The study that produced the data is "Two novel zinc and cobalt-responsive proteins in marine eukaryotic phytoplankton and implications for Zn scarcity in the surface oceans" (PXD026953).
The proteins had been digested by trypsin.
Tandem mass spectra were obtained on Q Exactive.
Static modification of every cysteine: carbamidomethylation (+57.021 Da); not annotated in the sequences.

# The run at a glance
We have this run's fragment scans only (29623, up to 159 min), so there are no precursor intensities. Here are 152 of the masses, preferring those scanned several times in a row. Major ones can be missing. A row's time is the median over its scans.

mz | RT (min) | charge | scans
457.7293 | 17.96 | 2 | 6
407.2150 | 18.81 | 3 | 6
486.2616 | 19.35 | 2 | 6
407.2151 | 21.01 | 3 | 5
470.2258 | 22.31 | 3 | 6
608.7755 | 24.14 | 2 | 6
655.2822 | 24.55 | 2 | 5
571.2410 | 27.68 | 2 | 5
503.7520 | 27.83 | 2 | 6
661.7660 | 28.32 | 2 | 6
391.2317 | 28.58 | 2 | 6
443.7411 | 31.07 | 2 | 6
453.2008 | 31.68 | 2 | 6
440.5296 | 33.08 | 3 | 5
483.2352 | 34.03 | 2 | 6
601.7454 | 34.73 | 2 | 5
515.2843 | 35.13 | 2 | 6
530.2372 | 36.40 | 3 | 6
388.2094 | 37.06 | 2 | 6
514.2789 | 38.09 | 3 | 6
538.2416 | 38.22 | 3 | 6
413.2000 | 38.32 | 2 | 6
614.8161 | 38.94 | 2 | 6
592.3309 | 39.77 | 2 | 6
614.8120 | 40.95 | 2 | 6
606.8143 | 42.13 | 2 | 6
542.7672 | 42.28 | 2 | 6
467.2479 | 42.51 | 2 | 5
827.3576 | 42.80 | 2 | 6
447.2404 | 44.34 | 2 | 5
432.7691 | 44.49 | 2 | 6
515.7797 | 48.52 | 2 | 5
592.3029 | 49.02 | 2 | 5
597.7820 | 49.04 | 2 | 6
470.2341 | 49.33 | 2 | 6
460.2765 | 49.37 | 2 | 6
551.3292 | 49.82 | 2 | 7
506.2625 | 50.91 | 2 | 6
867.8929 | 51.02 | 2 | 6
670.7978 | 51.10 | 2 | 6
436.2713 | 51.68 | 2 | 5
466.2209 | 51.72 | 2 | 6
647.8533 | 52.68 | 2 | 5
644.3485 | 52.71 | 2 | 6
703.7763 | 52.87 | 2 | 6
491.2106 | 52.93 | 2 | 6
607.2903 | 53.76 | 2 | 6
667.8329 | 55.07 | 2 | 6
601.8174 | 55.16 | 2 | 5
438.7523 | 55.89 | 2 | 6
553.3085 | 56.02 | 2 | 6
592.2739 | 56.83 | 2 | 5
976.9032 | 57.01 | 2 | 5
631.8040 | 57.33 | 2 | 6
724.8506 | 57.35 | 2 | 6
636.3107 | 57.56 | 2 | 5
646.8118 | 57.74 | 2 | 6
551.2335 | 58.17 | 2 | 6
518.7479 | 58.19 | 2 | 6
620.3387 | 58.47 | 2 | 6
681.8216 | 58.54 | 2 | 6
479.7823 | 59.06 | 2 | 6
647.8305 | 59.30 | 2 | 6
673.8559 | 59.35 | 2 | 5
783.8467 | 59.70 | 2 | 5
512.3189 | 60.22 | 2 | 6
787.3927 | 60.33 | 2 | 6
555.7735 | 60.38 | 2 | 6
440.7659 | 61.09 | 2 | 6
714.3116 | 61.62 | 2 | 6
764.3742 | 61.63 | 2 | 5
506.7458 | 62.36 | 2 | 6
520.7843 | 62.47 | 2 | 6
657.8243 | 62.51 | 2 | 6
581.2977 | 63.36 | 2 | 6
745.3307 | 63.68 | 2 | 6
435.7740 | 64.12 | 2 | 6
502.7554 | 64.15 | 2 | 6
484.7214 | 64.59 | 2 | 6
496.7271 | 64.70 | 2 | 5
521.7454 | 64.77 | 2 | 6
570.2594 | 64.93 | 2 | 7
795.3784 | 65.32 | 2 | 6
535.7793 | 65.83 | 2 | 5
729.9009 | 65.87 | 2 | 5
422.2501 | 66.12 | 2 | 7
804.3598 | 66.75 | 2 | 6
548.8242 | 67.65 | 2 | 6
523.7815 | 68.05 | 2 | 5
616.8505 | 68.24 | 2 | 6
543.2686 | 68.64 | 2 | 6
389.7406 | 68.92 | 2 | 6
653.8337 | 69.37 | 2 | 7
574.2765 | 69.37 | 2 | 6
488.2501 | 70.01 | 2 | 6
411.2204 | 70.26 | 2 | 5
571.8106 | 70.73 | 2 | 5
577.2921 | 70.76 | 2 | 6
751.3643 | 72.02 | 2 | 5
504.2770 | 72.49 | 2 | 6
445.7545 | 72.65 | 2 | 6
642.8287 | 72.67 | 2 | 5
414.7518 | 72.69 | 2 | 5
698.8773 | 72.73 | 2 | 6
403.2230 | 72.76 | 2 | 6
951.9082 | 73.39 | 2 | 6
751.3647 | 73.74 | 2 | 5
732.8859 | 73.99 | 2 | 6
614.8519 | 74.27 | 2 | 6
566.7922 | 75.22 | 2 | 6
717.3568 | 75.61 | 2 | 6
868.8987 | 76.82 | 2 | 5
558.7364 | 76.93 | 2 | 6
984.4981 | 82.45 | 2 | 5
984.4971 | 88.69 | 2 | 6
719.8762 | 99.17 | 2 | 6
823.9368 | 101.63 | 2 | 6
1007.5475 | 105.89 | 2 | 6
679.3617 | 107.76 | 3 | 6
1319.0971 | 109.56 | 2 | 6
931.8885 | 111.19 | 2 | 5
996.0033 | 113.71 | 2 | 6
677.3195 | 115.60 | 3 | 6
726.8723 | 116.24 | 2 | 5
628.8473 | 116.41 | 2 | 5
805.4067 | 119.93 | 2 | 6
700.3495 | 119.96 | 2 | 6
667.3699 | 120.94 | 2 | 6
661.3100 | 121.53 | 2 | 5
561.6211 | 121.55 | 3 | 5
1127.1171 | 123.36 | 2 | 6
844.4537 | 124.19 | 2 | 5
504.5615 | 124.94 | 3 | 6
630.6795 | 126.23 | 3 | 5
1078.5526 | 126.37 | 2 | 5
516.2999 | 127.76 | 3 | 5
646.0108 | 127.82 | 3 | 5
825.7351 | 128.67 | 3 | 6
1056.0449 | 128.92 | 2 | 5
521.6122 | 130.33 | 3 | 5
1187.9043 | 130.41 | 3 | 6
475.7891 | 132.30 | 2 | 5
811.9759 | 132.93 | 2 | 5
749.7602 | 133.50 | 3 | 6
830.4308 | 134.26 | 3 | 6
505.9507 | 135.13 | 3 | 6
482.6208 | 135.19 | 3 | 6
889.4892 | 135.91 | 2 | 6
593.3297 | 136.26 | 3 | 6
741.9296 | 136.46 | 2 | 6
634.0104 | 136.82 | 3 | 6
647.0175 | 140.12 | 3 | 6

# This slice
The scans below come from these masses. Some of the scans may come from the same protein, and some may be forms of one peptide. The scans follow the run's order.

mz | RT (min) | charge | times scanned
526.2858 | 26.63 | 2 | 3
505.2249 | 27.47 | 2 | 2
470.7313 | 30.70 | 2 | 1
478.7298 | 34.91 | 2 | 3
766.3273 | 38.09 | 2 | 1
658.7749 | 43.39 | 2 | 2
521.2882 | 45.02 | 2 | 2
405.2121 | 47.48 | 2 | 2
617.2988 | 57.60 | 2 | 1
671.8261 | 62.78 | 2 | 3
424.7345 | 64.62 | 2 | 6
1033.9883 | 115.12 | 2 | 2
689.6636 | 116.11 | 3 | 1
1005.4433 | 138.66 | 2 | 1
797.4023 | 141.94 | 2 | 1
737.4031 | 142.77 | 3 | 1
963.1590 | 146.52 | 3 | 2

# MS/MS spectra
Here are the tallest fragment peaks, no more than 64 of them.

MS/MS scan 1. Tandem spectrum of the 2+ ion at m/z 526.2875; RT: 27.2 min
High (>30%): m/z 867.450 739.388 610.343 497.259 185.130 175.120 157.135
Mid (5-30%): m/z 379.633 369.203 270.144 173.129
Possible identities:
  ALQELQHGR	99%
From: Fucoxanthin chlorophyll a/c light-harvesting protein, major type (Lhcf7, B8BX93, Thalassiosira pseudonana)
Fragment matches: 157.135: a2; 175.120: y1; 185.130: b2; 369.203: y3; 497.259: y4; 610.343: y5; 739.388: y6; 867.450: y7

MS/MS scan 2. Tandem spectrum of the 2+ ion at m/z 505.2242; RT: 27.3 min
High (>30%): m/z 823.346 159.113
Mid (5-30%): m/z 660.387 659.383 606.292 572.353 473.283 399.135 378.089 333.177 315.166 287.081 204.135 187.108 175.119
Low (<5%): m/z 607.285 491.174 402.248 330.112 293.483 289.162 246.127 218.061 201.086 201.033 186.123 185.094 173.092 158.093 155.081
Possible identities:
  SVGCCIEGK	95%
From: Uncharacterized protein (THAPS_23510, B5YN99, Thalassiosira pseudonana)
Fragment matches: 159.113: a2; 186.123: y2-H2O; 187.108: b2; 204.135: y2; 218.061: internal GC; 315.166: y3-H2O; 333.177: y3; 378.089: internal GCC; 491.174: internal GCCI; 606.292: y5; 823.346: y7

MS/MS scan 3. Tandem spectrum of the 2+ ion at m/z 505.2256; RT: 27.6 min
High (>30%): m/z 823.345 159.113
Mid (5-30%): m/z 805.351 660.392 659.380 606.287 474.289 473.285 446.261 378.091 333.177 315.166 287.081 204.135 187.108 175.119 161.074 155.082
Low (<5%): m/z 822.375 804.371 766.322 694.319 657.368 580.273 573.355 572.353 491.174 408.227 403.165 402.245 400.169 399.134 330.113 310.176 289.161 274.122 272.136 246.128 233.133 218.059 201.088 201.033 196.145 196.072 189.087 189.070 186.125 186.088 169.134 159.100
The same precursor as scan 2 and at about the same time. The peaks in common include scan 2's b2, y2, y3, y5 and y7.
Possible identities:
  SVGCCIEGK	99%
From: Uncharacterized protein (THAPS_23510, B5YN99, Thalassiosira pseudonana)
Fragment matches: 159.113: a2; 186.125: y2-H2O; 187.108: b2; 204.135: y2; 218.059: internal GC; 246.128: internal CI-CO; 274.122: internal CI; 315.166: y3-H2O; 333.177: y3; 378.091: internal GCC; 403.165: internal CIE; 446.261: y4; 491.174: internal GCCI; 606.287: y5; 766.322: y6; 823.345: y7

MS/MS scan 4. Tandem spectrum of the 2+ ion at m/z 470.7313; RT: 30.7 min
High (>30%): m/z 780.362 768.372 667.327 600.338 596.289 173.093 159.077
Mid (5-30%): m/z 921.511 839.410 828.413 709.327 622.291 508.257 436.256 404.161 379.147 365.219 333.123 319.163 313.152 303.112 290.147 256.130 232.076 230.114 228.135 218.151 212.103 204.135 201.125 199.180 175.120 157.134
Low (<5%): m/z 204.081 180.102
Possible identities:
  TATACAFAK	99%
From: RS16, ribosomal protein 16 40S small ribosomal subunit (RS16, B8BZD7, Thalassiosira pseudonana)
Fragment matches: 173.093: b2; 201.125: y2-NH3; 204.081: internal AC-CO; 218.151: y2; 232.076: internal AC; 256.130: b3-H2O; 303.112: internal ACA; 333.123: internal TAC; 365.219: y3; 379.147: internal CAF; 404.161: internal ATAC; 436.256: y4; 596.289: y5; 667.327: y6; 768.372: y7; 839.410: y8
Probably mixed in: SAASNAFDR, charge 2, m/z 469.72; its peaks: 159.077: b2; 175.120: y1; 230.114: b3; 290.147: y2; 508.257: y4; 709.327: y6; 780.362: y7

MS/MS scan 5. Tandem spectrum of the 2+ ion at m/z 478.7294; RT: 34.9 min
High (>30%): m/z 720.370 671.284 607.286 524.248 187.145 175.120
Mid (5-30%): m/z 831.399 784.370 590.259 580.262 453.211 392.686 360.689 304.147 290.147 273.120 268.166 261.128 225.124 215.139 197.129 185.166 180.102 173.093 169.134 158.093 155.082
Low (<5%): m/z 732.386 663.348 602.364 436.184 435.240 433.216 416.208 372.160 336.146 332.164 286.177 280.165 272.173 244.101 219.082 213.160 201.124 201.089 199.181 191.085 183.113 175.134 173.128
Possible identities:
  ATLM[Oxidation]AYDR	99%
From: RS16, ribosomal protein 16 40S small ribosomal subunit (RS16, B8BZD7, Thalassiosira pseudonana)
Fragment matches: 155.082: b2-H2O; 158.093: y1-NH3; 173.093: b2; 175.120: y1; 187.145: internal TL-CO; 191.085: internal M[Oxidation]A-CO; 197.129: internal TL-H2O; 215.139: internal TL; 219.082: internal M[Oxidation]A; 261.128: internal LM[Oxidation]; 268.166: b3-H2O; 273.120: y2-NH3; 286.177: b3; 290.147: y2; 304.147: y5-CH4SO²⁺; 332.164: internal LM[Oxidation]A; 336.146: y5²⁺; 360.689: y6-CH4SO²⁺; 392.686: y6²⁺; 433.216: b4; 436.184: y3-NH3; 453.211: y3; 524.248: y4; 607.286: y5-CH4SO; 671.284: y5; 720.370: y6-CH4SO; 784.370: y6

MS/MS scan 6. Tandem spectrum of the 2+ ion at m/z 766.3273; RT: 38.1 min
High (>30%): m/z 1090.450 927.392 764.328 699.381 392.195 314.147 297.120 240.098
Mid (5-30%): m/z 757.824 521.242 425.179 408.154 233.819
Possible identities:
  QQGQYYNEENMK	99%
From: Uncharacterized protein (THAPSDRAFT_22734, B8C2W5, Thalassiosira pseudonana)
Fragment matches: 240.098: b2-NH3; 297.120: b3-NH3; 314.147: b3; 392.195: y3; 425.179: b4-NH3; 521.242: y4; 757.824: precursor-NH3²⁺; 764.328: y6; 927.392: y7; 1090.450: y8

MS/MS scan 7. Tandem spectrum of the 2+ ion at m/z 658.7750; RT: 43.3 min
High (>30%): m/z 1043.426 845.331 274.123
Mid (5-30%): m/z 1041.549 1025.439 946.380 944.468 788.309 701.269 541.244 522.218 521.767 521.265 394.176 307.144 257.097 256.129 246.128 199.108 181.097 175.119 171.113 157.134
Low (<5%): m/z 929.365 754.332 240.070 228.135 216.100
Possible identities:
  LCPTGSCFSCK	99%
From: Uncharacterized protein (THAPSDRAFT_22734, B8C2W5, Thalassiosira pseudonana)
Fragment matches: 171.113: internal PT-CO; 181.097: internal PT-H2O; 199.108: internal PT; 246.128: a2; 256.129: internal PTG; 274.123: b2; 307.144: y2; 394.176: y3; 522.218: y9²⁺; 541.244: y4; 701.269: y5; 788.309: y6; 845.331: y7; 946.380: y8; 1043.426: y9

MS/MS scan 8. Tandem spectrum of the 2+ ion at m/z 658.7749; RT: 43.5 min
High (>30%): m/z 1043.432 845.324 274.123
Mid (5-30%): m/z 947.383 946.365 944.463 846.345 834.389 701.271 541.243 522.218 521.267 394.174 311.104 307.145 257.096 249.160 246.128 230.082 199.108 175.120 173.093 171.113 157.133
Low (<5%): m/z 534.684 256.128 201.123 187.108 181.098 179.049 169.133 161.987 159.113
The same precursor as scan 7 and at about the same time. The peaks in common include scan 7's y2, y3, y4, y5, y7, y8, y9 and y9²⁺.
Possible identities:
  LCPTGSCFSCK	99%
From: Uncharacterized protein (THAPSDRAFT_22734, B8C2W5, Thalassiosira pseudonana)
Fragment matches: 171.113: internal PT-CO; 181.098: internal PT-H2O; 199.108: internal PT; 246.128: a2; 256.128: internal PTG; 274.123: b2; 307.145: y2; 394.174: y3; 522.218: y9²⁺; 541.243: y4; 701.271: y5; 845.324: y7; 946.365: y8; 1043.432: y9

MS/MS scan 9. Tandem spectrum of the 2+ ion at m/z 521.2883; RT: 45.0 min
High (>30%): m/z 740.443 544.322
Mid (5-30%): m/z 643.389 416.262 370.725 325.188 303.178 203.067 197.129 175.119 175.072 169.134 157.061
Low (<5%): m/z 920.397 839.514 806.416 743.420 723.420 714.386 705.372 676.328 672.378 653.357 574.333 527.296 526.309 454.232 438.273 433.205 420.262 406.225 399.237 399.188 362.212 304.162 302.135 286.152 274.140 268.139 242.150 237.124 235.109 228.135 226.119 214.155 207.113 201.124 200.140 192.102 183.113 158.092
Possible identities:
  SDVPVQIQR	99%
From: Uncharacterized protein (THAPS_23510, B5YN99, Thalassiosira pseudonana)
Fragment matches: 158.092: y1-NH3; 169.134: internal VP-CO; 175.072: a2; 175.119: y1; 197.129: internal VP; 200.140: internal VQ-CO; 203.067: b2; 214.155: internal QI-CO; 228.135: internal VQ; 242.150: internal QI; 274.140: a3; 286.152: y2-NH3; 302.135: b3; 303.178: y2; 325.188: internal PVQ; 362.212: y6-NH3²⁺; 370.725: y6²⁺; 399.188: b4; 399.237: y3-NH3; 416.262: y3; 420.262: y7²⁺; 438.273: internal PVQI; 526.309: y4-H2O; 527.296: y4-NH3; 544.322: y4; 643.389: y5; 723.420: y6-NH3; 740.443: y6; 839.514: y7

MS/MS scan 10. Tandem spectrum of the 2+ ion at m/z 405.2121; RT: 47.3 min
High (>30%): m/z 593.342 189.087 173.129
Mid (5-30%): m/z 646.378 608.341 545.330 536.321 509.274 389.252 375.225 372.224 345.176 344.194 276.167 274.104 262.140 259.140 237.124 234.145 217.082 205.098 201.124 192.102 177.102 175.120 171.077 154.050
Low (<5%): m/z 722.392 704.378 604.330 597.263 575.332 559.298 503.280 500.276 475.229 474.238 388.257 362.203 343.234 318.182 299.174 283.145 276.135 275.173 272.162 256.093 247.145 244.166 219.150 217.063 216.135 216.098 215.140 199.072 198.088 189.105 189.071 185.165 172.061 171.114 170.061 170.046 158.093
Possible identities:
  SEGFLTR	99%
From: dTMP kinase (CTEN210_04498, A0AAD3CL30, Chaetoceros tenuissimus)
Fragment matches: 158.093: y1-NH3; 175.120: y1; 177.102: internal GF-CO; 189.087: a2; 199.072: b2-H2O; 205.098: internal GF; 215.140: internal LT; 217.082: b2; 256.093: b3-H2O; 259.140: y2-NH3; 274.104: b3; 276.167: y2; 318.182: internal GFL; 372.224: y3-NH3; 389.252: y3; 536.321: y4; 575.332: y5-H2O; 593.342: y5; 704.378: y6-H2O; 722.392: y6

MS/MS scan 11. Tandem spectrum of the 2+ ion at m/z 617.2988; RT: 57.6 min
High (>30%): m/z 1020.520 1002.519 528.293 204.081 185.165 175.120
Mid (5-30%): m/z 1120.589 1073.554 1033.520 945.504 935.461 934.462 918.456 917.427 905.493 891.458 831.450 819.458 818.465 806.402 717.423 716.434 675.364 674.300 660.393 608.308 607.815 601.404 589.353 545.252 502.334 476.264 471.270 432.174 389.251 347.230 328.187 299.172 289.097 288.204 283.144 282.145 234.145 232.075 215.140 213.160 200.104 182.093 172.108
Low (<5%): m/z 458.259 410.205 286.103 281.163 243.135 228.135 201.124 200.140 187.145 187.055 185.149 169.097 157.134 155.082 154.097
Possible identities:
  CAGNDDVITLR	99%
From: DNA sliding clamp PCNA (pcna, B8BWU2, Thalassiosira pseudonana)
Fragment matches: 175.120: y1; 204.081: a2; 232.075: b2; 288.204: y2; 289.097: b3; 389.251: y3; 502.334: y4; 601.404: y5; 716.434: y6; 831.450: y7; 945.504: y8; 1002.519: y9; 1073.554: y10
Probably mixed in: IVDSTGALEISK, charge 2, m/z 616.84; its peaks: 213.160: b2; 234.145: y2; 328.187: b3; 347.230: y3; 589.353: y5; 660.393: y6; 818.465: y8; 905.493: y9; 1020.520: y10

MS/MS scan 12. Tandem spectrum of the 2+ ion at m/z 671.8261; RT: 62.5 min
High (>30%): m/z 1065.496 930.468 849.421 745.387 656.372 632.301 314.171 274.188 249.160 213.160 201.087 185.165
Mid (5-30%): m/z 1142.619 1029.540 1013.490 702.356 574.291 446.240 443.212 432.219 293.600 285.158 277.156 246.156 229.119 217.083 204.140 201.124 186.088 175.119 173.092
Possible identities: unassigned

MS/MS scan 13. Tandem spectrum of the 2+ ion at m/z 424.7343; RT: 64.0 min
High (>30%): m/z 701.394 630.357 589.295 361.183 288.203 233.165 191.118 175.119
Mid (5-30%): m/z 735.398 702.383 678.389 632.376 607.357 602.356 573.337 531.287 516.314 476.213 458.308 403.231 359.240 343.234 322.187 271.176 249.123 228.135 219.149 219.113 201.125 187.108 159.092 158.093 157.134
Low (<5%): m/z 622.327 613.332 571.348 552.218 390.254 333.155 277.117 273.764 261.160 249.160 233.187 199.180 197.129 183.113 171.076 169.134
Possible identities:
  FANLDIR	99%
From: RS16, ribosomal protein 16 40S small ribosomal subunit (RS16, B8BZD7, Thalassiosira pseudonana)
Fragment matches: 158.093: y1-NH3; 175.119: y1; 191.118: a2; 219.113: b2; 228.135: internal NL; 271.176: y2-NH3; 288.203: y2; 333.155: b3; 403.231: y3; 516.314: y4; 613.332: y5-NH3; 630.357: y5; 701.394: y6

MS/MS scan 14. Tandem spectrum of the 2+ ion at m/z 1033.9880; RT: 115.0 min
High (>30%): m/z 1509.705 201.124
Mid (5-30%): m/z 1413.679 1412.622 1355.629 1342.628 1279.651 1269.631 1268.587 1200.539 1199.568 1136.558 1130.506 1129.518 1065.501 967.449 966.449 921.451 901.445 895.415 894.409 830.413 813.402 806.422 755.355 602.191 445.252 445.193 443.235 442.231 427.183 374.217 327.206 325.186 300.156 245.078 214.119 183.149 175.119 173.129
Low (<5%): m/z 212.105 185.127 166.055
Possible identities:
  SIEDLPGSEAFDTASCIVR	99%
From: Oxidoreductase (THAPSDRAFT_1049, B8BT70, Thalassiosira pseudonana)
Fragment matches: 173.129: a2; 175.119: y1; 201.124: b2; 245.078: internal ED; 427.183: b4-H2O; 445.193: b4; 755.355: y14²⁺; 806.422: y7; 921.451: y8; 1268.587: y11; 1355.629: y12; 1509.705: y14

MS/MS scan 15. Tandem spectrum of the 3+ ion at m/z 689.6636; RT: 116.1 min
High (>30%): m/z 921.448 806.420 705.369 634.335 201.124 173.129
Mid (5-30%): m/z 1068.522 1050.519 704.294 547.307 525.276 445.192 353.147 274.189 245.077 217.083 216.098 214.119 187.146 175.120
The same neutral mass as scan 14, in a different charge state. Shared peaks include scan 14's b2, b4, y1, y7 and y8.
Possible identities:
  SIEDLPGSEAFDTASCIVR	99%
From: Oxidoreductase (THAPSDRAFT_1049, B8BT70, Thalassiosira pseudonana)
Fragment matches: 173.129: a2; 175.120: y1; 201.124: b2; 217.083: internal SE; 245.077: internal ED; 274.189: y2; 445.192: b4; 547.307: y4; 634.335: y5; 705.369: y6; 806.420: y7; 921.448: y8; 1050.519: y9-H2O; 1068.522: y9

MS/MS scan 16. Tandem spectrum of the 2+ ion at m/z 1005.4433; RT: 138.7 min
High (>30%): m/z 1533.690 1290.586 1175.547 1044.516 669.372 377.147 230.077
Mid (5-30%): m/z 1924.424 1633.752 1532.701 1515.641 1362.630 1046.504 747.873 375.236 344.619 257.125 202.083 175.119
Possible identities:
  NDFTGNADMPYDFFLSR	99%
From: Oxidoreductase (THAPSDRAFT_1049, B8BT70, Thalassiosira pseudonana)
Fragment matches: 175.119: y1; 202.083: a2; 230.077: b2; 375.236: y3; 377.147: b3; 669.372: y5; 1044.516: y8; 1175.547: y9; 1290.586: y10; 1532.701: y13; 1633.752: y14

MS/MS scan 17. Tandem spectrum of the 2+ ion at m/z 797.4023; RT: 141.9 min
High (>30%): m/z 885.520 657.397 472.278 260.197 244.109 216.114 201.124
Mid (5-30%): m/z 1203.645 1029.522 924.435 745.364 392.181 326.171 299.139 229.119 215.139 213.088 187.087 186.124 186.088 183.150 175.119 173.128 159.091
Possible identities:
  GWFGNFDIGKPDLK	90%
From: Fucoxanthin chlorophyll a/c light-harvesting protein, major type (Lhcf7, B8BX93, Thalassiosira pseudonana)
Fragment matches: 159.091: immonium W; 186.124: internal GK; 201.124: internal DI-CO; 213.088: internal PD; 216.114: a2; 229.119: internal DI; 244.109: b2; 260.197: y2; 326.171: internal PDL; 472.278: y4; 657.397: y6; 885.520: y8; 1203.645: y11

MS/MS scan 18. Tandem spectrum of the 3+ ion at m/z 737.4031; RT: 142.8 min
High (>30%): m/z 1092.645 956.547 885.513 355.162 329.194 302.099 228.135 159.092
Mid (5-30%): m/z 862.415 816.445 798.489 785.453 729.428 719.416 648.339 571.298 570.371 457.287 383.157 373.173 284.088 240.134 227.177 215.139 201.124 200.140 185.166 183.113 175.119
Possible identities:
  EGDVQLLGSELLASEVLKPGR	90%
From: Methyltransferase type 11 domain-containing protein (THAPSDRAFT_5632, B8C3G3, Thalassiosira pseudonana)
Fragment matches: 175.119: y1; 200.140: internal VQ-CO; 227.177: internal LL; 228.135: internal VQ; 284.088: b3-H2O; 302.099: b3; 329.194: y3; 383.157: b4-H2O; 457.287: y4; 570.371: y5; 719.416: y14-H2O²⁺; 798.489: y7; 885.513: y8; 956.547: y9

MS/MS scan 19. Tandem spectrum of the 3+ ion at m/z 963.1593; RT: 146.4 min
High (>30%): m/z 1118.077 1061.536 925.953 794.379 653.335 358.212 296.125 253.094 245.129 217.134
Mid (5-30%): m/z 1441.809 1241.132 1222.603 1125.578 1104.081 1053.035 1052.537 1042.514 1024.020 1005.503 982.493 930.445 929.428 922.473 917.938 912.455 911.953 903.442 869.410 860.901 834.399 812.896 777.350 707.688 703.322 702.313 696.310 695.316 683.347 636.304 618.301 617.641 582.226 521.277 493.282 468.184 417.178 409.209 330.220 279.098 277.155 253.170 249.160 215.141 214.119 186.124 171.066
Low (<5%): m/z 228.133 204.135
Possible identities:
  HDSQNLVKPGFDGLDNLITGLPFLYN	99%
From: Fucoxanthin chlorophyll a/c light-harvesting protein, major type (Lhcf7, B8BX93, Thalassiosira pseudonana)
Fragment matches: 215.141: internal IT; 217.134: internal PF-CO; 228.133: internal NL; 245.129: internal PF; 249.160: internal LY-CO; 253.094: b2; 277.155: internal LY; 279.098: y2-NH3; 296.125: y2; 358.212: internal LPF; 409.209: y3; 417.178: internal PGFD; 468.184: b4; 521.277: internal PFLY; 582.226: b5; 636.304: y5-NH3; 653.335: y5; 695.316: b6; 777.350: b7-NH3; 794.379: b7; 860.901: b16-NH3²⁺; 869.410: b16²⁺; 922.473: b8; 925.953: b17²⁺; 982.493: b18²⁺; 1024.020: b19-H2O²⁺; 1052.537: b20-H2O²⁺; 1053.035: b20-NH3²⁺; 1061.536: b20²⁺; 1118.077: b21²⁺

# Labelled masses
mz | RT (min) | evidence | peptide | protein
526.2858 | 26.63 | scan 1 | ALQELQHGR | Lhcf7
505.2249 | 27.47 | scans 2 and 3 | SVGCCIEGK | Uncharacterized protein (B5YN99)
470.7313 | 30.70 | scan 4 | TATACAFAK | RS16
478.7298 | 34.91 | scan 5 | ATLM[Oxidation]AYDR | RS16
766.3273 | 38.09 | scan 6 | QQGQYYNEENMK | Uncharacterized protein (B8C2W5)
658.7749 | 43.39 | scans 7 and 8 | LCPTGSCFSCK | Uncharacterized protein (B8C2W5)
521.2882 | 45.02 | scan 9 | SDVPVQIQR | Uncharacterized protein (B5YN99)
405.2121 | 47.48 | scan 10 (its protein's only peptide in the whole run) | SEGFLTR | dTMP kinase (A0AAD3CL30) (rests on one peptide)
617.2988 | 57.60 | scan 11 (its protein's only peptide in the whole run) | CAGNDDVITLR | pcna (rests on one peptide)
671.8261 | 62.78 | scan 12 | unlabelled | -
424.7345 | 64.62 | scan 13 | FANLDIR | RS16
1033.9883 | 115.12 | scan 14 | SIEDLPGSEAFDTASCIVR | Oxidoreductase (B8BT70)
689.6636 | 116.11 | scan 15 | SIEDLPGSEAFDTASCIVR | Oxidoreductase (B8BT70)
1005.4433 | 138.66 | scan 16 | NDFTGNADMPYDFFLSR | Oxidoreductase (B8BT70)
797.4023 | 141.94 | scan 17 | GWFGNFDIGKPDLK | Lhcf7
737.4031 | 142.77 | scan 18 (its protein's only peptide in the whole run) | EGDVQLLGSELLASEVLKPGR | Methyltransferase type 11 domain-containing protein (B8C3G3) (rests on one peptide)
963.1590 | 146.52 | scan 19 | HDSQNLVKPGFDGLDNLITGLPFLYN | Lhcf7

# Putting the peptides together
- Scans 1, 17 and 19: 3 peptides of Fucoxanthin chlorophyll a/c light-harvesting protein, major type (Lhcf7, B8BX93, Thalassiosira pseudonana). These scans cover residues 129-142, 149-157 and 169-194 of its 194 residues.
- Scans 2, 3 and 9: 2 peptides of Uncharacterized protein (THAPS_23510, B5YN99, Thalassiosira pseudonana). These scans cover residues 54-62 and 225-233 of its 998 residues.
- Scans 4, 5 and 13: 3 peptides of RS16, ribosomal protein 16 40S small ribosomal subunit (RS16, B8BZD7, Thalassiosira pseudonana). These scans cover residues 15-23, 60-66 and 107-114 of its 143 residues.
- Scans 6, 7 and 8: 2 peptides of Uncharacterized protein (THAPSDRAFT_22734, B8C2W5, Thalassiosira pseudonana). These scans cover residues 171-181 and 278-289 of its 480 residues.
- Scans 14, 15 and 16: 2 peptides of Oxidoreductase (THAPSDRAFT_1049, B8BT70, Thalassiosira pseudonana). These scans cover residues 246-264 and 311-327 of its 443 residues.